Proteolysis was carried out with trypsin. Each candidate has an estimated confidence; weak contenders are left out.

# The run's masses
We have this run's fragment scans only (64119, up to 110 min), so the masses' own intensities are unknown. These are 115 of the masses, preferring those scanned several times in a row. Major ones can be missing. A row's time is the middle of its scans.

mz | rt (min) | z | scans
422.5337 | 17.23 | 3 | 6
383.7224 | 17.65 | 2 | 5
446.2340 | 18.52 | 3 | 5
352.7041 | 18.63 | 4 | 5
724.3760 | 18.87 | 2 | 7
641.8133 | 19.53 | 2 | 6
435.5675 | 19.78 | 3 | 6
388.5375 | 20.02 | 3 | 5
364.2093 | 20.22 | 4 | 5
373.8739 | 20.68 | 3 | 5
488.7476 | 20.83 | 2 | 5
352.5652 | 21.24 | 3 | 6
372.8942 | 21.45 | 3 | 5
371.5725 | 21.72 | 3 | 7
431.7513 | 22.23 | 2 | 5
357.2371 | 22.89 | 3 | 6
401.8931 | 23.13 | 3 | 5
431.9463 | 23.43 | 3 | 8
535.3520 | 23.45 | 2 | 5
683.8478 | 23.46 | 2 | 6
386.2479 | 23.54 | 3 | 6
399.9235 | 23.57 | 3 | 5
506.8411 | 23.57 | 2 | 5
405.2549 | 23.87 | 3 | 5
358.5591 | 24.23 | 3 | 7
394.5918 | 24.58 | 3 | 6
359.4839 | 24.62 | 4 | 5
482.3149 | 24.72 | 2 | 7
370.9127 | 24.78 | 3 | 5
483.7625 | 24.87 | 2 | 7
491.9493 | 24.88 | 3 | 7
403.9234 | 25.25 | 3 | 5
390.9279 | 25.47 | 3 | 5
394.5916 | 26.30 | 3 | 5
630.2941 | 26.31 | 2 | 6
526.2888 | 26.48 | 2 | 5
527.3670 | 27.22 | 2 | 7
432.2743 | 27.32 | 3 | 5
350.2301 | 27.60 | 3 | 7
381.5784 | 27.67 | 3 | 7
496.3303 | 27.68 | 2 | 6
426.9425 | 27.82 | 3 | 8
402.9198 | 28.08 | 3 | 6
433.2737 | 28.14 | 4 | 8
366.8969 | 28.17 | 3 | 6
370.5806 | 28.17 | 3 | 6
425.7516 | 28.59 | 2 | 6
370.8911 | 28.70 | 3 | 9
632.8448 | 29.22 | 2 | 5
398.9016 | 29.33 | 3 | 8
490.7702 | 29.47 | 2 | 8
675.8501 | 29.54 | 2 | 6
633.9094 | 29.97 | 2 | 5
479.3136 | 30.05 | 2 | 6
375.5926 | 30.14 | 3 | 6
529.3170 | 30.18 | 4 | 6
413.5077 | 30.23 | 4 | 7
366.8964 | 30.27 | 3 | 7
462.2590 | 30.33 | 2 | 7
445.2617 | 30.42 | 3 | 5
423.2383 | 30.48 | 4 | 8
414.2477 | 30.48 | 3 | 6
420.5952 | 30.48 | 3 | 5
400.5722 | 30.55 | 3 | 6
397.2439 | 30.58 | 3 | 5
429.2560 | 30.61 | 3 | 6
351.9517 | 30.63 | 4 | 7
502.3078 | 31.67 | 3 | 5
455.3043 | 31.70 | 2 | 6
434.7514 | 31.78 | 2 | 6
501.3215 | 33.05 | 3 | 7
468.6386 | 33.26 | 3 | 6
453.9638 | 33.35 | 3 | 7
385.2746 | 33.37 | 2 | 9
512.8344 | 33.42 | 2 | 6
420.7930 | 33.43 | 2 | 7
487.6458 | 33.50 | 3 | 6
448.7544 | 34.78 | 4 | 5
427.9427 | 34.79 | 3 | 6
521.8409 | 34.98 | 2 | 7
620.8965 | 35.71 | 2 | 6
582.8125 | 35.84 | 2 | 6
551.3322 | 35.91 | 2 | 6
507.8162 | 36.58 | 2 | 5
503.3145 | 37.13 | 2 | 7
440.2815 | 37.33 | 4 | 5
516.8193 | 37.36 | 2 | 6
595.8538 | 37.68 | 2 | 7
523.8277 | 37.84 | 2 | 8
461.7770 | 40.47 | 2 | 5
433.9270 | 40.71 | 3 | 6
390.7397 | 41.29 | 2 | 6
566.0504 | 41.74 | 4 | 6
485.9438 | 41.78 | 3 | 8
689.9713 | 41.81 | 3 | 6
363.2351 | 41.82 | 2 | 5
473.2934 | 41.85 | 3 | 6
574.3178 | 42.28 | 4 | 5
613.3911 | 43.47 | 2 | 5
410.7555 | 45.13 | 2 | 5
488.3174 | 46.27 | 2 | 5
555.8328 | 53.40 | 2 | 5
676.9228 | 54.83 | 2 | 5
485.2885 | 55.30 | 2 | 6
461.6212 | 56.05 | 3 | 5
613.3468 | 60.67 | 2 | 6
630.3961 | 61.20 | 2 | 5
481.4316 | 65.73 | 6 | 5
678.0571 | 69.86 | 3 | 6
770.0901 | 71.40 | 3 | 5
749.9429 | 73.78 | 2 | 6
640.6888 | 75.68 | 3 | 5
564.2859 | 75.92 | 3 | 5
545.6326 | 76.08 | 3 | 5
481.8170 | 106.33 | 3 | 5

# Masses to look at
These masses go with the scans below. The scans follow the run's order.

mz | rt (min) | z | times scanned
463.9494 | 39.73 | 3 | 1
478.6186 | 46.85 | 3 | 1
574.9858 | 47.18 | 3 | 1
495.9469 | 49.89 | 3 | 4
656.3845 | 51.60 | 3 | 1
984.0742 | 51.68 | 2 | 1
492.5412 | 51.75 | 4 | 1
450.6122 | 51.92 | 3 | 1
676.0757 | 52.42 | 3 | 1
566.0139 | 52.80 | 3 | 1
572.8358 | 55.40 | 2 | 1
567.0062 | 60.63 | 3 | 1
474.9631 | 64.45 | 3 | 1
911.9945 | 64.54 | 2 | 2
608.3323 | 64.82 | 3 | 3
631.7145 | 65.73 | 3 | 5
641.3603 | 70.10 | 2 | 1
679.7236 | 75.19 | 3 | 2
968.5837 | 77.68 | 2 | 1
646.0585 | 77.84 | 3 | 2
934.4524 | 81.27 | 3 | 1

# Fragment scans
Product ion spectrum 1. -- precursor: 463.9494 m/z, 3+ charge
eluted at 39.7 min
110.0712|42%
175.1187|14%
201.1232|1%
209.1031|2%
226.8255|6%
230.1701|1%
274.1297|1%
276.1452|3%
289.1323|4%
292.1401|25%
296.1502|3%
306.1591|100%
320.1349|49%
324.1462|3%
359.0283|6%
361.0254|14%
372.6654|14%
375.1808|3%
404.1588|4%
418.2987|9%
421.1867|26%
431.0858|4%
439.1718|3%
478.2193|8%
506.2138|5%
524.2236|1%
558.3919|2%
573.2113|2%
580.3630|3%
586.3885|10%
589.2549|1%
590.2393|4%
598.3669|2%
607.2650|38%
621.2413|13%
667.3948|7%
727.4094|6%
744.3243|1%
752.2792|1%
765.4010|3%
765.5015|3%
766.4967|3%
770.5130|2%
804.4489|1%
ID: [TMTpro]-LPAHSEK[TMTpro]
Probability correct: 45%
Peak annotations:
m/z 110.07: immonium H
m/z 418.30: b1
m/z 558.39: a3
m/z 580.36: y2
m/z 586.39: b3
m/z 667.39: y3
m/z 804.45: y4

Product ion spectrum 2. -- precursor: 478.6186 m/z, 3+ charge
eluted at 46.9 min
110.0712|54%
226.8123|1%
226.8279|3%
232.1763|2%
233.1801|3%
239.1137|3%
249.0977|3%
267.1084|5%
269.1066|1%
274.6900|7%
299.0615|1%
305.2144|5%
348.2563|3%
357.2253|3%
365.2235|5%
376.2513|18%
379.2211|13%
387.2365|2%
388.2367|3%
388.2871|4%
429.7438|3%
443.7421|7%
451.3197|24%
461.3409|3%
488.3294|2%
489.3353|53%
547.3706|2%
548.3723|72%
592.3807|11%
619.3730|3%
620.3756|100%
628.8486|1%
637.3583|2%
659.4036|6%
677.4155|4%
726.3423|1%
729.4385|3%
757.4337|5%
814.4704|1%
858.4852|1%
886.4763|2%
ID: [TMTpro]-ALMHEPK[TMTpro]
Probability correct: 99%
Peak annotations:
m/z 110.07: immonium H
m/z 239.11: int HE-CO
m/z 249.10: int HE-H2O
m/z 267.11: int HE
m/z 269.11: int MH
m/z 274.69: y2 2+
m/z 305.21: whole tag
m/z 348.26: a1
m/z 376.25: b1
m/z 379.22: b4 2+
m/z 443.74: b5 2+
m/z 451.32: y1
m/z 461.34: a2
m/z 489.34: b2
m/z 548.37: y2
m/z 592.38: a3
m/z 620.38: b3
m/z 659.40: y3-H2O
m/z 677.42: y3
m/z 729.44: a4
m/z 757.43: b4
m/z 814.47: y4
m/z 858.49: a5
m/z 886.48: b5

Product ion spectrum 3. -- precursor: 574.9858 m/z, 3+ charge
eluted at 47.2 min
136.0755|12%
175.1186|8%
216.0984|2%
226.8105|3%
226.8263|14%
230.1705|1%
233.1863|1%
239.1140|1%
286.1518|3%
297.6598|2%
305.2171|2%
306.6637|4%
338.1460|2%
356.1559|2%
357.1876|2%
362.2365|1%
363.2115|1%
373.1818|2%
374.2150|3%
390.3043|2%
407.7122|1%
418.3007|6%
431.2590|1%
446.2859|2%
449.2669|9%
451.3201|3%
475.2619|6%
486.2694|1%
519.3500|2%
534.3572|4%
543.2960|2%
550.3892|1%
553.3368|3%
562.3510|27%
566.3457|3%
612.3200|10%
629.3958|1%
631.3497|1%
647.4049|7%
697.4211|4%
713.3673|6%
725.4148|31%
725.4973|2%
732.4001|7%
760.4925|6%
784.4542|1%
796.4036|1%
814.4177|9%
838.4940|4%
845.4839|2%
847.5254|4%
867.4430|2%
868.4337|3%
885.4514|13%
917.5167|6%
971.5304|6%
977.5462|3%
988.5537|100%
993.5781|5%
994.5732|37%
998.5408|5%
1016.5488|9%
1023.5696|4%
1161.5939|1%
ID: [TMTpro]-GSLYIATTHTQAR
Probability correct: 99%
Peak annotations:
m/z 136.08: immonium Y
m/z 175.12: y1
m/z 297.66: y5-H2O 2+
m/z 306.66: y5 2+
m/z 357.19: y6 2+
m/z 362.24: b1
m/z 374.22: y3
m/z 407.71: y7 2+
m/z 431.26: b2-H2O
m/z 449.27: b2
m/z 475.26: y4
m/z 534.36: a3
m/z 562.35: b3
m/z 612.32: y5
m/z 697.42: a4
m/z 713.37: y6
m/z 725.41: b4
m/z 796.40: y7-H2O
m/z 814.42: y7
m/z 838.49: b5
m/z 867.44: y8-H2O
m/z 868.43: y8-NH3
m/z 885.45: y8
m/z 998.54: y9
m/z 1161.59: y10
Apparently also in the isolation window: [TMTpro]-ITQLSQR, charge 2, m/z 575.35; its peaks: y5 631.35, b3 647.40, y6 732.40, b4 760.49, b5 847.53

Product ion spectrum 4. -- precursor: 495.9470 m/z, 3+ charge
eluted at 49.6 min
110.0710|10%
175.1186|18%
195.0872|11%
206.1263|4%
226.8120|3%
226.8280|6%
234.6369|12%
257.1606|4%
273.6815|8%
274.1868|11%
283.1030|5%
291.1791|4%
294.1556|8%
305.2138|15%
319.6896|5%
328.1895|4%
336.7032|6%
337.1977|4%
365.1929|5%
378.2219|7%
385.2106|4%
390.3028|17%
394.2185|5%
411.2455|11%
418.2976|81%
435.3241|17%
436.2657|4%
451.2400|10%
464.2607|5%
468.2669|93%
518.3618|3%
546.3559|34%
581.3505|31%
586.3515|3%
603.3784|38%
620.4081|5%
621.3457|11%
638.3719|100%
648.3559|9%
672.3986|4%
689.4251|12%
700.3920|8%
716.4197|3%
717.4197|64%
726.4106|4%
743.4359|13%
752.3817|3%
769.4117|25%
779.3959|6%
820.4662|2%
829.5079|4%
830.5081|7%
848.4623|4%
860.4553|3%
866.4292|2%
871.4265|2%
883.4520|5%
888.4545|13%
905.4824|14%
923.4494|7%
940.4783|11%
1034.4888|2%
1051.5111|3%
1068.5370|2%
ID: [TMTpro]-LQGNMGIGHVR
Probability correct: 99%
Peak annotations:
m/z 110.07: immonium H
m/z 175.12: y1
m/z 195.09: int GH
m/z 206.13: y3 2+
m/z 234.64: y4 2+
m/z 257.16: y2-NH3
m/z 274.19: y2
m/z 291.18: y5 2+
m/z 294.16: int GHV
m/z 305.21: whole tag
m/z 319.69: y6 2+
m/z 365.19: int GIGH
m/z 385.21: y7 2+
m/z 390.30: a1
m/z 394.22: y3-NH3
m/z 411.25: y3
m/z 418.30: b1
m/z 451.24: y4-NH3
m/z 468.27: y4
m/z 518.36: a2
m/z 546.36: b2
m/z 581.35: y5
m/z 586.35: b3-NH3
m/z 603.38: b3
m/z 621.35: y6-NH3
m/z 638.37: y6
m/z 689.43: a4
m/z 700.39: b4-NH3
m/z 717.42: b4
m/z 752.38: y7-NH3
m/z 769.41: y7
m/z 820.47: a5
m/z 848.46: b5
m/z 866.43: y8-NH3
m/z 883.45: y8
m/z 888.45: b6-NH3
m/z 905.48: b6
m/z 923.45: y9-NH3
m/z 940.48: y9
m/z 1051.51: y10-NH3
m/z 1068.54: y10

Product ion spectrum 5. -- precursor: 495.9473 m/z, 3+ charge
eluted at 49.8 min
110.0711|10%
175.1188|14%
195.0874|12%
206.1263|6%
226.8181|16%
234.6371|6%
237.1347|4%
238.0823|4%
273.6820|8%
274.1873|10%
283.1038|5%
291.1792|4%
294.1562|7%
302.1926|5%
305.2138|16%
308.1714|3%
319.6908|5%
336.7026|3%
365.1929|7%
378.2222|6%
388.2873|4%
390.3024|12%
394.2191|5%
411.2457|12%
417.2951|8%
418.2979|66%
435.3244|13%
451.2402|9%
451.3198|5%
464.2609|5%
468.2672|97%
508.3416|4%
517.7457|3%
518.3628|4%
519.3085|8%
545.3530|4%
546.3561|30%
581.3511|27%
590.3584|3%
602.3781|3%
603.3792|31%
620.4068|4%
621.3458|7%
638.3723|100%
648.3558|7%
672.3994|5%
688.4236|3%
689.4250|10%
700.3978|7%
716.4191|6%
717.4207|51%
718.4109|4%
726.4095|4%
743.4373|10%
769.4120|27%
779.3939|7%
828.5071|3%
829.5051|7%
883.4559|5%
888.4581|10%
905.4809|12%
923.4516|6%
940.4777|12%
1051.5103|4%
The same precursor as scan 4 and at about the same time. Recurring here: that scan's y4 2+, y5, y5 2+, y6, y6 2+, y7, y8 and y9.
ID: [TMTpro]-LQGNMGIGHVR
Probability correct: 99%
Peak annotations:
m/z 110.07: immonium H
m/z 175.12: y1
m/z 195.09: int GH
m/z 206.13: y3 2+
m/z 234.64: y4 2+
m/z 237.13: int HV
m/z 274.19: y2
m/z 291.18: y5 2+
m/z 294.16: int GHV
m/z 305.21: whole tag
m/z 308.17: int IGH
m/z 319.69: y6 2+
m/z 365.19: int GIGH
m/z 390.30: a1
m/z 394.22: y3-NH3
m/z 411.25: y3
m/z 418.30: b1
m/z 451.24: y4-NH3
m/z 468.27: y4
m/z 518.36: a2
m/z 546.36: b2
m/z 581.35: y5
m/z 603.38: b3
m/z 621.35: y6-NH3
m/z 638.37: y6
m/z 689.43: a4
m/z 700.40: b4-NH3
m/z 717.42: b4
m/z 769.41: y7
m/z 883.46: y8
m/z 888.46: b6-NH3
m/z 905.48: b6
m/z 923.45: y9-NH3
m/z 940.48: y9
m/z 1051.51: y10-NH3

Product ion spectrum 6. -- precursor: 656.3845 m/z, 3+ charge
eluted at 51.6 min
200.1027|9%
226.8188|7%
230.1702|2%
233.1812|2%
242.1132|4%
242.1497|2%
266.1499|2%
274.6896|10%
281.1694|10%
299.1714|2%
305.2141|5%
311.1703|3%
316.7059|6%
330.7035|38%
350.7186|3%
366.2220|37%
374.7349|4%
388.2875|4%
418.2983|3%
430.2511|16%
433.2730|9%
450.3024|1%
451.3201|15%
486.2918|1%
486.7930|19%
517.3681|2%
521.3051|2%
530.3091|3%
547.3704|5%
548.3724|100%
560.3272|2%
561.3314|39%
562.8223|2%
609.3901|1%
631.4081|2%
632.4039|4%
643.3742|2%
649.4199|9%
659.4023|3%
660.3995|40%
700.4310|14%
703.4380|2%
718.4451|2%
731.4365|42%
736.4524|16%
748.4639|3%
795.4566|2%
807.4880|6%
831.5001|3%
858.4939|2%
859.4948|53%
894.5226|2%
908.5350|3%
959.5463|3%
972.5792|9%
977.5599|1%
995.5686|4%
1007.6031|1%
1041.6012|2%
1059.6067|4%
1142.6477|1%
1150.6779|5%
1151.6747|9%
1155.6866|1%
ID: [TMTpro]-QQVAQLSTASTPK[TMTpro]
Probability correct: 99%
Peak annotations:
m/z 200.10: int AQ
m/z 242.15: int QL
m/z 274.69: y2 2+
m/z 299.17: int QVA
m/z 305.21: whole tag
m/z 433.27: b1
m/z 451.32: y1
m/z 548.37: y2
m/z 561.33: b2
m/z 631.41: y3-H2O
m/z 632.40: a3
m/z 643.37: b3-NH3
m/z 649.42: y3
m/z 660.40: b3
m/z 703.44: a4
m/z 718.45: y4-H2O
m/z 731.44: b4
m/z 736.45: y4
m/z 807.49: y5
m/z 831.50: a5
m/z 859.49: b5
m/z 908.54: y6
m/z 972.58: b6
m/z 977.56: y7-H2O
m/z 995.57: y7
m/z 1041.60: b7-H2O
m/z 1059.61: b7
m/z 1142.65: b8-H2O

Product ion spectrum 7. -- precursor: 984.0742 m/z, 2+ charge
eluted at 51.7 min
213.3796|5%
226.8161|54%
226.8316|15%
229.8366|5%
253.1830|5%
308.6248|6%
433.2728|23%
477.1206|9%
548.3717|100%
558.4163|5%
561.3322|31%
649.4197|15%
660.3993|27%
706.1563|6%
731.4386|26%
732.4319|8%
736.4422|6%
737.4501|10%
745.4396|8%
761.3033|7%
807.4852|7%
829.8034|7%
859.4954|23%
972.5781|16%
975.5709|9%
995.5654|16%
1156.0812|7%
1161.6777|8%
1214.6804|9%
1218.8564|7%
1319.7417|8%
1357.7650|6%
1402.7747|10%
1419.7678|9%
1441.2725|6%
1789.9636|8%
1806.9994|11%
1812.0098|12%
Same neutral mass as scan 6, in a different charge state and at about the same time. Recurring here: that scan's b4, b5, b6, y2, y3, y4, y5 and y7.
ID: [TMTpro]-QQVAQLSTASTPK[TMTpro]
Probability correct: 99%
Peak annotations:
m/z 433.27: b1
m/z 548.37: y2
m/z 561.33: b2
m/z 649.42: y3
m/z 660.40: b3
m/z 731.44: b4
m/z 736.44: y4
m/z 807.49: y5
m/z 859.50: b5
m/z 972.58: b6
m/z 975.57: parent-NH3 2+
m/z 995.57: y7
m/z 1214.68: b9-NH3
m/z 1419.77: b11

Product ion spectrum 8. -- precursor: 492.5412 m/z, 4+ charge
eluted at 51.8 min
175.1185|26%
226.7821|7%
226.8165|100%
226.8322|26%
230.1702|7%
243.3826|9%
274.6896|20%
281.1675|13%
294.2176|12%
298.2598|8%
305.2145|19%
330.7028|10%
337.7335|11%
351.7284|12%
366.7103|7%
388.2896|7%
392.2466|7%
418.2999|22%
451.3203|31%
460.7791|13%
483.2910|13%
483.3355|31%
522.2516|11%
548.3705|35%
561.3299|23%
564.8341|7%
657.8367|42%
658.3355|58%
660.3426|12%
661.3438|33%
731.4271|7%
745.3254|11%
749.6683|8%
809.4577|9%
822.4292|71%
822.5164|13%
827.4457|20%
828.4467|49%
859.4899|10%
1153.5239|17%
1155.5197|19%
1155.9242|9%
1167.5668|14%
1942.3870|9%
Same neutral mass as scan 7, in a different charge state and at about the same time. Recurring here: scan 7's b2, b4, b5 and y2.
ID: [TMTpro]-QQVAQLSTASTPK[TMTpro]
Probability correct: 90%
Peak annotations:
m/z 274.69: y2 2+
m/z 305.21: whole tag
m/z 451.32: y1
m/z 548.37: y2
m/z 561.33: b2
m/z 731.43: b4
m/z 859.49: b5

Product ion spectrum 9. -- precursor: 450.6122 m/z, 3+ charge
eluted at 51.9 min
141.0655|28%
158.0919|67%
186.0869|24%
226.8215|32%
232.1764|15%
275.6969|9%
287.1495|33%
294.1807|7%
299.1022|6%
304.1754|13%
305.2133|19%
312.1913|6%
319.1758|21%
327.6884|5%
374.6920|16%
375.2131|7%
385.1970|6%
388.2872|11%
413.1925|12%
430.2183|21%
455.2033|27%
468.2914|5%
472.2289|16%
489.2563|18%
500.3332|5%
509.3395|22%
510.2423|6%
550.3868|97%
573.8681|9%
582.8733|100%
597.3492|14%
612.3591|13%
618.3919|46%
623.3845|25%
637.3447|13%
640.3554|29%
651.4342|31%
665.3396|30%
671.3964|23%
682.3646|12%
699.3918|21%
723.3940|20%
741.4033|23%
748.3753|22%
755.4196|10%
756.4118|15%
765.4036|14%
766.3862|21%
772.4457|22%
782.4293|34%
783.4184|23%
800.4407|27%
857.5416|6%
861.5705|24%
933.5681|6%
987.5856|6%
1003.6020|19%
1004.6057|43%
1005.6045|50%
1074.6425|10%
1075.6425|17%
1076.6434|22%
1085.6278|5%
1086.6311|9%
ID: NAFRPLTVK[TMTpro]
Probability correct: 99%
Peak annotations:
m/z 158.09: a2
m/z 186.09: b2
m/z 275.70: y2 2+
m/z 294.18: int PLT-H2O
m/z 304.18: int FR
m/z 305.21: whole tag
m/z 312.19: int PLT
m/z 375.21: int AFR
m/z 468.29: int RPLT
m/z 472.23: b4-NH3
m/z 489.26: b4
m/z 500.33: y6-H2O 2+
m/z 509.34: y6 2+
m/z 550.39: y2
m/z 573.87: y7-H2O 2+
m/z 582.87: y7 2+
m/z 618.39: y8 2+
m/z 651.43: y3
m/z 671.40: a6
m/z 682.36: b6-NH3
m/z 699.39: b6
m/z 772.45: a7
m/z 782.43: b7-H2O
m/z 783.42: b7-NH3
m/z 800.44: b7
m/z 861.57: y5

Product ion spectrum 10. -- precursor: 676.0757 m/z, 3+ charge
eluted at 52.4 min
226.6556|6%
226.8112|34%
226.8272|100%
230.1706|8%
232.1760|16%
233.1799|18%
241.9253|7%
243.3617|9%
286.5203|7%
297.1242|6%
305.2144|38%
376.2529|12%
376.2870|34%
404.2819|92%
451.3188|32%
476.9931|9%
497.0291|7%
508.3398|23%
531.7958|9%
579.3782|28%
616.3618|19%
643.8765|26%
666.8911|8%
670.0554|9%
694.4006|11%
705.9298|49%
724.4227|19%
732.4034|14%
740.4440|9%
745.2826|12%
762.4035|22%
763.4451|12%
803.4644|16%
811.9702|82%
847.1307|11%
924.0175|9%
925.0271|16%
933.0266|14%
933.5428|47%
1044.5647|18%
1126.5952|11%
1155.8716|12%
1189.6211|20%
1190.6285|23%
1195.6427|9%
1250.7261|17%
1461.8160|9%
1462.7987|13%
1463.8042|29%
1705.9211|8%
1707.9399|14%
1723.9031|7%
ID: [TMTpro]-VPN[Deamidated]GK[TMTpro]NLDAGK[TMTpro]
Probability correct: 99%
Peak annotations:
m/z 305.21: whole tag
m/z 376.29: a1
m/z 404.28: b1
m/z 451.32: y1
m/z 508.34: y2
m/z 579.38: y3
m/z 616.36: b3
m/z 694.40: y4
m/z 705.93: y8 2+
m/z 724.42: b8 2+
m/z 763.45: y9 2+
m/z 803.46: y10-NH3 2+
m/z 811.97: y10 2+

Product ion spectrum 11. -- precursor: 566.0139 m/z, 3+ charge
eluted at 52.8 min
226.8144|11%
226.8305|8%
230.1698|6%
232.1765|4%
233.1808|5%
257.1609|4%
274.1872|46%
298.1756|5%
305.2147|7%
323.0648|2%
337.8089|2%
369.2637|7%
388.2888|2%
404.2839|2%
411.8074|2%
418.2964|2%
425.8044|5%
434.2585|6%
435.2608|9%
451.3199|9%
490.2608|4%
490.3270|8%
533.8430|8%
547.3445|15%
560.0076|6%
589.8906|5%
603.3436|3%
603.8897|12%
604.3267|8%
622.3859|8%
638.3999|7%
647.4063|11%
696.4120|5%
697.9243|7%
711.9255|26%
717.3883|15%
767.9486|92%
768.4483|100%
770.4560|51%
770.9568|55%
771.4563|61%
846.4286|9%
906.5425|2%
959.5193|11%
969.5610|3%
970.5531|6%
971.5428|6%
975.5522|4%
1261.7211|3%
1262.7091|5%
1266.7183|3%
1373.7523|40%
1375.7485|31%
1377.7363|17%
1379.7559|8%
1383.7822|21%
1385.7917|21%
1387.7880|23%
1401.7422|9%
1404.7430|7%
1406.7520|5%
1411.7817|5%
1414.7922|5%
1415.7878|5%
ID: [TMTpro]-K[TMTpro]IENLSEVR
Probability correct: 99%
Peak annotations:
m/z 257.16: y2-NH3
m/z 274.19: y2
m/z 305.21: whole tag
m/z 369.26: b1 2+
m/z 425.80: b2 2+
m/z 490.26: y4
m/z 490.33: b3 2+
m/z 547.34: b4 2+
m/z 560.01: parent-H2O 3+
m/z 603.34: y5
m/z 603.89: b5 2+
m/z 638.40: b6-H2O 2+
m/z 647.41: b6 2+
m/z 711.93: b7 2+
m/z 717.39: y6
m/z 846.43: y7
m/z 959.52: y8

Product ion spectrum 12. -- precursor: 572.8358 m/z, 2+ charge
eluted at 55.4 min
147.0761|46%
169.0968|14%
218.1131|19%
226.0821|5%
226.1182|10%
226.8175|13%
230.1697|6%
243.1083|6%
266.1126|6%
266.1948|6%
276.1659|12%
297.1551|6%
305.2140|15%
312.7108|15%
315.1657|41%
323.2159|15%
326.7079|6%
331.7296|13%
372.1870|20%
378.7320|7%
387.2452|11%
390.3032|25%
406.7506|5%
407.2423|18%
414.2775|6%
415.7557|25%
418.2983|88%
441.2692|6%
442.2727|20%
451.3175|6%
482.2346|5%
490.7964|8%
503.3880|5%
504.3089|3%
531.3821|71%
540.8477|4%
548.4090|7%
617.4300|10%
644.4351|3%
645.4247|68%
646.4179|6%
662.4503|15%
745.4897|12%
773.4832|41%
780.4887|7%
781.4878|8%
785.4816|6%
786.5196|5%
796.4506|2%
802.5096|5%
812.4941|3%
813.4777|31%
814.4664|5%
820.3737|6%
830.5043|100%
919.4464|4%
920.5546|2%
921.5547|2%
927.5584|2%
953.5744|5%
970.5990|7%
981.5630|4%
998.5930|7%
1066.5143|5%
ID: [TMTpro]-LLNQGPAQ
Probability correct: 99%
Peak annotations:
m/z 147.08: y1
m/z 169.10: int PA
m/z 218.11: y2
m/z 226.12: int GPA
m/z 243.11: int NQ
m/z 297.16: y3-H2O
m/z 305.21: whole tag
m/z 315.17: y3
m/z 372.19: y4
m/z 390.30: a1
m/z 418.30: b1
m/z 503.39: a2
m/z 531.38: b2
m/z 617.43: a3
m/z 645.42: b3
m/z 745.49: a4
m/z 773.48: b4
m/z 802.51: a5
m/z 812.49: b5-H2O
m/z 813.48: b5-NH3
m/z 830.50: b5
m/z 927.56: b6
m/z 970.60: a7
m/z 981.56: b7-NH3
m/z 998.59: b7

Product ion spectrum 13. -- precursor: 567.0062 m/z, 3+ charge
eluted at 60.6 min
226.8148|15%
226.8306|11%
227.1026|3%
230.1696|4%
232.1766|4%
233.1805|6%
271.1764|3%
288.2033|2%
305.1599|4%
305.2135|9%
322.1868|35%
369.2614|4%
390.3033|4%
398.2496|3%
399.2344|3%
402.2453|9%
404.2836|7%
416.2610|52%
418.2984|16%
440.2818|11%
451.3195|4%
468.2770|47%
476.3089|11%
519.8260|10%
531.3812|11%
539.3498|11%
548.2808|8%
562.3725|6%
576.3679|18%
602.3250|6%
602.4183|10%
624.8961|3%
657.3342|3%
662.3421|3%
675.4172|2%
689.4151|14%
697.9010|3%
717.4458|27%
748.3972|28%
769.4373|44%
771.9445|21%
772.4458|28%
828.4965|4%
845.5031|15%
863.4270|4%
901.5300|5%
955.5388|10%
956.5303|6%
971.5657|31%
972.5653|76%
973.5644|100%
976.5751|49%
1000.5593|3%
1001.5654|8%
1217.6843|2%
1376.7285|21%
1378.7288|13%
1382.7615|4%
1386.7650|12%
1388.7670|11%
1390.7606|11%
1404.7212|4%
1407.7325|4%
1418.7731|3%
ID: [TMTpro]-K[TMTpro]VDSLPEFR
Probability correct: 99%
Peak annotations:
m/z 305.16: y2-NH3
m/z 305.21: whole tag
m/z 322.19: y2
m/z 369.26: b1 2+
m/z 476.31: b3 2+
m/z 519.83: b4 2+
m/z 548.28: y4
m/z 576.37: b5 2+
m/z 624.90: b6 2+
m/z 689.42: b7 2+
m/z 748.40: y6
m/z 863.43: y7

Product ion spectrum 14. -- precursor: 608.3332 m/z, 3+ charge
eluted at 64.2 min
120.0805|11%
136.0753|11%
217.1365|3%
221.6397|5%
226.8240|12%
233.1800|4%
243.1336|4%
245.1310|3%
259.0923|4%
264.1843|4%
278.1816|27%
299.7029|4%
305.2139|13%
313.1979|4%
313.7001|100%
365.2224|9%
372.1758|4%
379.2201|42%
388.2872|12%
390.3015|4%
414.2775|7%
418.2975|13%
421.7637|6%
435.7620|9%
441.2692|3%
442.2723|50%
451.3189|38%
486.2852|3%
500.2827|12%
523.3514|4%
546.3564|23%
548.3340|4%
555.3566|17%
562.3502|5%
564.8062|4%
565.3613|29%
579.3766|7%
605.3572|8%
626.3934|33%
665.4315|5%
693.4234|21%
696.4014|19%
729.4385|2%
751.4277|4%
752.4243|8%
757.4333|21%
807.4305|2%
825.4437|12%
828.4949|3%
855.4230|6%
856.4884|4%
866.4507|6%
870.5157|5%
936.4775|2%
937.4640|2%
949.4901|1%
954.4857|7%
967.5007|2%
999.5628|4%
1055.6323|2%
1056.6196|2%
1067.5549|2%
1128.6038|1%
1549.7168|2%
ID: [TMTpro]-IQFYTN[Deamidated]GDQK[TMTpro]
Probability correct: 99%
Peak annotations:
m/z 120.08: immonium F
m/z 136.08: immonium Y
m/z 305.21: whole tag
m/z 390.30: a1
m/z 418.30: b1
m/z 451.32: y1
m/z 546.36: b2
m/z 562.35: y2-NH3
m/z 579.38: y2
m/z 665.43: a3
m/z 693.42: b3
m/z 751.43: y4
m/z 828.49: a4
m/z 856.49: b4
m/z 866.45: y5
m/z 949.49: y6-H2O
m/z 967.50: y6

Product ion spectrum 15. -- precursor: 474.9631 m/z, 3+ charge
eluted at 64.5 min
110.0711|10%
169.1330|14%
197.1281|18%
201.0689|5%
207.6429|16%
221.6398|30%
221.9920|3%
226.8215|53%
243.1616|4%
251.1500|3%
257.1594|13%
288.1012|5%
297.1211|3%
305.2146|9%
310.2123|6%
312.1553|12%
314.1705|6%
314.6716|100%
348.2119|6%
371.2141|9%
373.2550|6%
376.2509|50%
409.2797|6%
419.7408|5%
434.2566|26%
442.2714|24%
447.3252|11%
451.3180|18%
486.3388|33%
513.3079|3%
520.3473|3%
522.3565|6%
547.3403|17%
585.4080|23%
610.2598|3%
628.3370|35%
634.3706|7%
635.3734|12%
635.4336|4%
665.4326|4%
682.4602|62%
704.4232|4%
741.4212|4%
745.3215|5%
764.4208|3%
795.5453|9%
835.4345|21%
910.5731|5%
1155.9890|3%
ID: [TMTpro]-HAN[Deamidated]LPVLVVR
Probability correct: 99%
Peak annotations:
m/z 110.07: immonium H
m/z 169.13: int PV-CO
m/z 197.13: int PV
m/z 221.64: b1 2+
m/z 257.16: b2 2+
m/z 305.21: whole tag
m/z 310.21: int LPV
m/z 314.67: b3 2+
m/z 371.21: b4 2+
m/z 373.26: y3
m/z 409.28: int PVLV
m/z 419.74: b5 2+
m/z 442.27: b1
m/z 486.34: y4
m/z 513.31: b2
m/z 585.41: y5
m/z 628.34: b3
m/z 665.43: y6-NH3
m/z 682.46: y6
m/z 741.42: b4
m/z 795.55: y7
m/z 910.57: y8

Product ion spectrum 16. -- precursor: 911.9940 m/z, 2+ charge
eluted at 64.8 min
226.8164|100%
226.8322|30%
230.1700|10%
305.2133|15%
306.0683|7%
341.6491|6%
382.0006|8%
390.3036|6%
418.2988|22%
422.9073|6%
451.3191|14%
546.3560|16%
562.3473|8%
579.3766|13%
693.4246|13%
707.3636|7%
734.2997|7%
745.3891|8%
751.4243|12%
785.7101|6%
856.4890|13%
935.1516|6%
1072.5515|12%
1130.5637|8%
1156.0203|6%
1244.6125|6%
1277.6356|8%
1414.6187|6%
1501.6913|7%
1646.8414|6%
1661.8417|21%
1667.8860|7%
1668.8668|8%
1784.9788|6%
Same neutral mass as scan 14, at another charge. The peaks in common include that scan's b1, b2, b3, b4, y1, y2 and y4.
ID: [TMTpro]-IQFYTN[Deamidated]GDQK[TMTpro]
Probability correct: 99%
Peak annotations:
m/z 305.21: whole tag
m/z 390.30: a1
m/z 418.30: b1
m/z 451.32: y1
m/z 546.36: b2
m/z 562.35: y2-NH3
m/z 579.38: y2
m/z 693.42: b3
m/z 751.42: y4
m/z 856.49: b4
m/z 1072.55: b6
m/z 1130.56: y7
m/z 1244.61: b8
m/z 1277.64: y8

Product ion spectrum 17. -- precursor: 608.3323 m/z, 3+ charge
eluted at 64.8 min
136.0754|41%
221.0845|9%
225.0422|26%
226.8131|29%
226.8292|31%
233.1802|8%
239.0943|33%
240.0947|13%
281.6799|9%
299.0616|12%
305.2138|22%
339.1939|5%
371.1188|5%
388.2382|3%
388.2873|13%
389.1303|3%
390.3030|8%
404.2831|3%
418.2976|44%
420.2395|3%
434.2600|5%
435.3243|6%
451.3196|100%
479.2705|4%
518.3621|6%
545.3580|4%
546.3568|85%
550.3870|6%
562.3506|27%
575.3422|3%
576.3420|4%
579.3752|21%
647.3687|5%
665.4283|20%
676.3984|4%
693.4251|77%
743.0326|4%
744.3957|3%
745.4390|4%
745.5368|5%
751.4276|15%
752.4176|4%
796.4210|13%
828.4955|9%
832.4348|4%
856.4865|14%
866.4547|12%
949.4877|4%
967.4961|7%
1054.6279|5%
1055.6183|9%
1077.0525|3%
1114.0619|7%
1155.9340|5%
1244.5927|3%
Same neutral mass as scan 16, in a different charge state and at about the same time. The peaks in common include scan 16's b1, b2, b3, b4, y1, y2 and y4.
ID: [TMTpro]-IQFYTN[Deamidated]GDQK[TMTpro]
Probability correct: 98%
Peak annotations:
m/z 136.08: immonium Y
m/z 281.68: y2-NH3 2+
m/z 305.21: whole tag
m/z 339.19: y3-NH3 2+
m/z 389.13: int TN[Deamidated]GD
m/z 390.30: a1
m/z 418.30: b1
m/z 451.32: y1
m/z 518.36: a2
m/z 546.36: b2
m/z 562.35: y2-NH3
m/z 579.38: y2
m/z 665.43: a3
m/z 676.40: b3-NH3
m/z 693.43: b3
m/z 751.43: y4
m/z 828.50: a4
m/z 856.49: b4
m/z 866.45: y5
m/z 949.49: y6-H2O
m/z 967.50: y6

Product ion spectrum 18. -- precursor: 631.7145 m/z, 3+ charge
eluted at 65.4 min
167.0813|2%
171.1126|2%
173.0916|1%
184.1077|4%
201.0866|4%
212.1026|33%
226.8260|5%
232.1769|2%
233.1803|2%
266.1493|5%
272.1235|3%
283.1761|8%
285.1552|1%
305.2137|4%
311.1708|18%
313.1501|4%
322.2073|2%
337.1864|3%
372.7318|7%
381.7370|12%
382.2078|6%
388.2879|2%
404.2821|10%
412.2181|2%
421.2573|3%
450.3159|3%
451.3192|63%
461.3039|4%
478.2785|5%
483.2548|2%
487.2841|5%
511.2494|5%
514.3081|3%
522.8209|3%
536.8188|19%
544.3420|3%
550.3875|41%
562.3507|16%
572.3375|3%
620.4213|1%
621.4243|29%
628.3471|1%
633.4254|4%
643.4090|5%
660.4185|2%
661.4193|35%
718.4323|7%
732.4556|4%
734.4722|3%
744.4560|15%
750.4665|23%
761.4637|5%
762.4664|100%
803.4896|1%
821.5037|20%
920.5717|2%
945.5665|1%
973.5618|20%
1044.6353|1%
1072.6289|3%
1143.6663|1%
ID: [TMTpro]-VGTVTPNVAEAVK[TMTpro]
Probability correct: 99%
Peak annotations:
m/z 171.11: int VA
m/z 173.09: int AE-CO
m/z 184.11: int PN-CO
m/z 201.09: int AE
m/z 212.10: int PN
m/z 272.12: int AEA
m/z 285.16: int NVA
m/z 305.21: whole tag
m/z 311.17: int PNV
m/z 313.15: int TPN
m/z 382.21: int PNVA
m/z 404.28: b1
m/z 412.22: int VTPN
m/z 451.32: y1
m/z 461.30: b2
m/z 478.28: y11 3+
m/z 511.25: int PNVAE
m/z 544.34: b3-H2O
m/z 550.39: y2
m/z 562.35: b3
m/z 621.42: y3
m/z 633.43: a4
m/z 643.41: b4-H2O
m/z 661.42: b4
m/z 732.46: y4-H2O
m/z 734.47: a5
m/z 744.46: b5-H2O
m/z 750.47: y4
m/z 762.47: b5
m/z 803.49: y5-H2O
m/z 821.50: y5
m/z 920.57: y6
m/z 945.57: a7
m/z 973.56: b7
m/z 1044.64: a8
m/z 1072.63: b8
m/z 1143.67: b9

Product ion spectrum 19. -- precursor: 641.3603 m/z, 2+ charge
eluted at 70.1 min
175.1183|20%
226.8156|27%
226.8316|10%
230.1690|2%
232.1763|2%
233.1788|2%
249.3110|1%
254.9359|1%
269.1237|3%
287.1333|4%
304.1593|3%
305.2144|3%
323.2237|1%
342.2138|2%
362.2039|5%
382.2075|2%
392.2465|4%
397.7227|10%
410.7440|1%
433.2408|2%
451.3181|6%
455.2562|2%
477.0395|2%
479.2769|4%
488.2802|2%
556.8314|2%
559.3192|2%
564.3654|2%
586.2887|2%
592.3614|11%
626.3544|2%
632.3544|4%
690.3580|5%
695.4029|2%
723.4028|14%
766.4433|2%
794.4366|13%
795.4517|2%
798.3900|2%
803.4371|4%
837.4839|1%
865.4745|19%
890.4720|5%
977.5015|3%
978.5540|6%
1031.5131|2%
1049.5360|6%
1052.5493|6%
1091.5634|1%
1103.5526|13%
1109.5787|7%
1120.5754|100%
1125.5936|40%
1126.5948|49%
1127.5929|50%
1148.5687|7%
ID: [TMTpro]-SSLMAALER
Probability correct: 99%
Peak annotations:
m/z 175.12: y1
m/z 287.13: y2-NH3
m/z 304.16: y2
m/z 305.21: whole tag
m/z 392.25: b1
m/z 479.28: b2
m/z 488.28: y4
m/z 559.32: y5
m/z 564.37: a3
m/z 592.36: b3
m/z 632.35: parent-H2O 2+
m/z 690.36: y6
m/z 695.40: a4
m/z 723.40: b4
m/z 766.44: a5
m/z 794.44: b5
m/z 803.44: y7
m/z 837.48: a6
m/z 865.47: b6
m/z 890.47: y8
m/z 978.55: b7

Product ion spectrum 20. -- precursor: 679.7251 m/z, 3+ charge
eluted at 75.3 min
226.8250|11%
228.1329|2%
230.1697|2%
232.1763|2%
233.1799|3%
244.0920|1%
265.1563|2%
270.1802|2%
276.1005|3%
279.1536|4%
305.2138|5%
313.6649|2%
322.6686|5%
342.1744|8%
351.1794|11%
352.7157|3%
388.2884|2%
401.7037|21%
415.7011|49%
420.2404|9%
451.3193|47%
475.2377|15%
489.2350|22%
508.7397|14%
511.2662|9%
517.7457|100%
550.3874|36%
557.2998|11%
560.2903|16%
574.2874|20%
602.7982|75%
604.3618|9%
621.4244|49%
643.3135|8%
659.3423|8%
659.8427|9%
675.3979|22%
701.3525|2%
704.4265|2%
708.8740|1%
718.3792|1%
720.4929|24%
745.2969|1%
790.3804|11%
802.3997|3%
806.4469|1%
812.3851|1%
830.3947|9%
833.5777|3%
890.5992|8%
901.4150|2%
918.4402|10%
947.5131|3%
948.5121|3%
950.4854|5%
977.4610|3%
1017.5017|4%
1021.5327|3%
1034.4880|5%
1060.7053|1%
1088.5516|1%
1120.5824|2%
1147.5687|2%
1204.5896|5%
ID: [TMTpro]-DHSGEFGLGLVAVK[TMTpro]
Probability correct: 99%
Peak annotations:
m/z 228.13: int GLG
m/z 270.18: int GLV
m/z 279.15: b2 2+
m/z 305.21: whole tag
m/z 313.66: b3-H2O 2+
m/z 322.67: b3 2+
m/z 342.17: b4-H2O 2+
m/z 351.18: b4 2+
m/z 415.70: b5 2+
m/z 420.24: b1
m/z 451.32: y1
m/z 489.24: b6 2+
m/z 508.74: b7-H2O 2+
m/z 517.75: b7 2+
m/z 550.39: y2
m/z 557.30: b2
m/z 574.29: b8 2+
m/z 602.80: b9 2+
m/z 621.42: y3
m/z 659.34: b10 2+
m/z 659.84: b10 2+ isotope
m/z 701.35: b4
m/z 708.87: b11 2+
m/z 720.49: y4
m/z 802.40: a5
m/z 812.39: b5-H2O
m/z 830.39: b5
m/z 833.58: y5
m/z 890.60: y6
m/z 977.46: b6
m/z 1034.49: b7
m/z 1060.71: y8
m/z 1147.57: b8
m/z 1204.59: b9
Apparently also in the isolation window: [TMTpro]-LGEAM[Oxidation]QAVQFGNPAER, charge 3, m/z 680.02; its peaks: b3 604.36, y6 643.31, b4 675.40, y7 790.38, y8 918.44, b6 950.49, b7 1021.53, y10 1088.55

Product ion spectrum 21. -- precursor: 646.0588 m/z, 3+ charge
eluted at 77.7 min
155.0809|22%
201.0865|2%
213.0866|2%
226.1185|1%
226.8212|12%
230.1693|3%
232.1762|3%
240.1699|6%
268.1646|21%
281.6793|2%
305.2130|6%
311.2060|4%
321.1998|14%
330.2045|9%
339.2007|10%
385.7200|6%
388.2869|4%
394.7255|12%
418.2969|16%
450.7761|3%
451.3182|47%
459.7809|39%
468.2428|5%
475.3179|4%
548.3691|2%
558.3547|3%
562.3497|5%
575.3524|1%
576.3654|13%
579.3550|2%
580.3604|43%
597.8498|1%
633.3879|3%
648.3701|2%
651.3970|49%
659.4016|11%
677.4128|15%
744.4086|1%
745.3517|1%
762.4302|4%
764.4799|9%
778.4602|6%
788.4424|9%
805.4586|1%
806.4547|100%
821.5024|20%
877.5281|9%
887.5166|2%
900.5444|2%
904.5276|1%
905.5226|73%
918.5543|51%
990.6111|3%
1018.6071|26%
ID: [TMTpro]-IGTTEVIPGLAEK[TMTpro]
Probability correct: 99%
Peak annotations:
m/z 155.08: int PG
m/z 201.09: int AE
m/z 268.16: int IPG
m/z 281.68: y2-H2O 2+
m/z 305.21: whole tag
m/z 339.20: int PGLA
m/z 418.30: b1
m/z 450.78: y6-H2O 2+
m/z 451.32: y1
m/z 459.78: y6 2+
m/z 468.24: int PGLAE
m/z 475.32: b2
m/z 548.37: a3
m/z 558.35: b3-H2O
m/z 562.35: y2-H2O
m/z 576.37: b3
m/z 580.36: y2
m/z 633.39: y3-H2O
m/z 651.40: y3
m/z 659.40: b4-H2O
m/z 677.41: b4
m/z 764.48: y4
m/z 778.46: a5
m/z 788.44: b5-H2O
m/z 806.45: b5
m/z 821.50: y5
m/z 877.53: a6
m/z 887.52: b6-H2O
m/z 900.54: y6-H2O
m/z 905.52: b6
m/z 918.55: y6
m/z 990.61: a7
m/z 1018.61: b7

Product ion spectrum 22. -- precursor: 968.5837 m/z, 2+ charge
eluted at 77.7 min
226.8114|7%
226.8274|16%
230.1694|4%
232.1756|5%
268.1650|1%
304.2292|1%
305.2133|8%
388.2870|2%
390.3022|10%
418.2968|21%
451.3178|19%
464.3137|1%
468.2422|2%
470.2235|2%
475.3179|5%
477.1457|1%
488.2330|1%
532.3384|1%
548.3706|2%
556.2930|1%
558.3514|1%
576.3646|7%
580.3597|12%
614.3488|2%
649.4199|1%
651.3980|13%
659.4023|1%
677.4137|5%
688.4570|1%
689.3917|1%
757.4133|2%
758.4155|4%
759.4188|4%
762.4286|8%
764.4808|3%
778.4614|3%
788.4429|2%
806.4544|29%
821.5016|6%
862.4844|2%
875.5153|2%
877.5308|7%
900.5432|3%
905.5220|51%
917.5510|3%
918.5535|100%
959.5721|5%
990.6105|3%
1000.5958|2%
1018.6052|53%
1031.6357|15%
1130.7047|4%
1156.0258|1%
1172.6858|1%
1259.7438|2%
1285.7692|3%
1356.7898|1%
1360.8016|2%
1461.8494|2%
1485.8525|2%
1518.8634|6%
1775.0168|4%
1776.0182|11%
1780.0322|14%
Same neutral mass as scan 21, at another charge and at about the same time. The peaks in common include scan 21's b6, b7, y1, y2, y3, y4, y5 and y6.
ID: [TMTpro]-IGTTEVIPGLAEK[TMTpro]
Probability correct: 99%
Peak annotations:
m/z 268.17: int IPG
m/z 305.21: whole tag
m/z 390.30: a1
m/z 418.30: b1
m/z 451.32: y1
m/z 468.24: int PGLAE
m/z 475.32: b2
m/z 548.37: a3
m/z 558.35: b3-H2O
m/z 576.36: b3
m/z 580.36: y2
m/z 649.42: a4
m/z 651.40: y3
m/z 659.40: b4-H2O
m/z 677.41: b4
m/z 764.48: y4
m/z 778.46: a5
m/z 788.44: b5-H2O
m/z 806.45: b5
m/z 821.50: y5
m/z 877.53: a6
m/z 900.54: y6-H2O
m/z 905.52: b6
m/z 918.55: y6
m/z 959.57: parent-H2O 2+
m/z 990.61: a7
m/z 1000.60: b7-H2O
m/z 1018.61: b7
m/z 1031.64: y7
m/z 1130.70: y8
m/z 1172.69: b9
m/z 1259.74: y9
m/z 1285.77: b10
m/z 1356.79: b11
m/z 1360.80: y10
m/z 1461.85: y11
m/z 1485.85: b12
m/z 1518.86: y12

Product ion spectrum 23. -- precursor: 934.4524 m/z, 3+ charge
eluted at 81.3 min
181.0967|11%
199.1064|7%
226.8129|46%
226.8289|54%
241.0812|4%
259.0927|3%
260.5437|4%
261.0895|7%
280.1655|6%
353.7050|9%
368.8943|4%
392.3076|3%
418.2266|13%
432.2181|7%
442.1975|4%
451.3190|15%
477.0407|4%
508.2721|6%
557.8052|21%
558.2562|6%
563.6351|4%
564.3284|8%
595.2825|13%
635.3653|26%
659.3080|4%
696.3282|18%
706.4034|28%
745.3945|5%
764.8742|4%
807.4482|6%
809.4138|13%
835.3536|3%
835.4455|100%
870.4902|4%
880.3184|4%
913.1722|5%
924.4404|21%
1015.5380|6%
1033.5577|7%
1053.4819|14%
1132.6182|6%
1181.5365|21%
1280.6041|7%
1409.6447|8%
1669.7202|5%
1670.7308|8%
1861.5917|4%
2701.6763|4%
ID: [TMTpro]-STAAAEPTVMEEVQEDITYQER
Probability correct: 99%
Peak annotations:
m/z 181.10: int PT-H2O
m/z 199.11: int PT
m/z 241.08: int EE-H2O
m/z 259.09: int EE
m/z 261.09: int ME
m/z 432.22: y3
m/z 558.26: int PTVME
m/z 564.33: b3
m/z 595.28: y4
m/z 635.37: b4
m/z 696.33: y5
m/z 706.40: b5
m/z 807.45: a6
m/z 809.41: y6
m/z 835.45: b6
m/z 924.44: y7
m/z 1015.54: b8-H2O
m/z 1053.48: y8
m/z 1132.62: b9
m/z 1181.54: y9
m/z 1280.60: y10
m/z 1409.64: y11
m/z 1669.72: y13
m/z 1670.73: y13 isotope

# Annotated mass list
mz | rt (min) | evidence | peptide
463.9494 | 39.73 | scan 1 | [TMTpro]-LPAHSEK[TMTpro] (only a guess)
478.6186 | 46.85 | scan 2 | [TMTpro]-ALMHEPK[TMTpro]
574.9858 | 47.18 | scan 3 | [TMTpro]-GSLYIATTHTQAR
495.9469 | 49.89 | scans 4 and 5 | [TMTpro]-LQGNMGIGHVR
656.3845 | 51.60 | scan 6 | [TMTpro]-QQVAQLSTASTPK[TMTpro]
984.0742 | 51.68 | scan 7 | [TMTpro]-QQVAQLSTASTPK[TMTpro]
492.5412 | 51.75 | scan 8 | [TMTpro]-QQVAQLSTASTPK[TMTpro]
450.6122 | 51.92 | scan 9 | NAFRPLTVK[TMTpro]
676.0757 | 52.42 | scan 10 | [TMTpro]-VPN[Deamidated]GK[TMTpro]NLDAGK[TMTpro]
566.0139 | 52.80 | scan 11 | [TMTpro]-K[TMTpro]IENLSEVR
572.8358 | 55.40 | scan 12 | [TMTpro]-LLNQGPAQ
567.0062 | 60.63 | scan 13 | [TMTpro]-K[TMTpro]VDSLPEFR
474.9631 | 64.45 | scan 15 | [TMTpro]-HAN[Deamidated]LPVLVVR
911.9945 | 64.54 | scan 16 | [TMTpro]-IQFYTN[Deamidated]GDQK[TMTpro]
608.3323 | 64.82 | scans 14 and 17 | [TMTpro]-IQFYTN[Deamidated]GDQK[TMTpro]
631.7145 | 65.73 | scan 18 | [TMTpro]-VGTVTPNVAEAVK[TMTpro]
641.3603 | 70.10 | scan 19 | [TMTpro]-SSLMAALER
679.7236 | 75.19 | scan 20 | [TMTpro]-DHSGEFGLGLVAVK[TMTpro]
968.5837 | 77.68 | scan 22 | [TMTpro]-IGTTEVIPGLAEK[TMTpro]
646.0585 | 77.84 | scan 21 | [TMTpro]-IGTTEVIPGLAEK[TMTpro]
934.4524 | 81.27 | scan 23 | [TMTpro]-STAAAEPTVMEEVQEDITYQER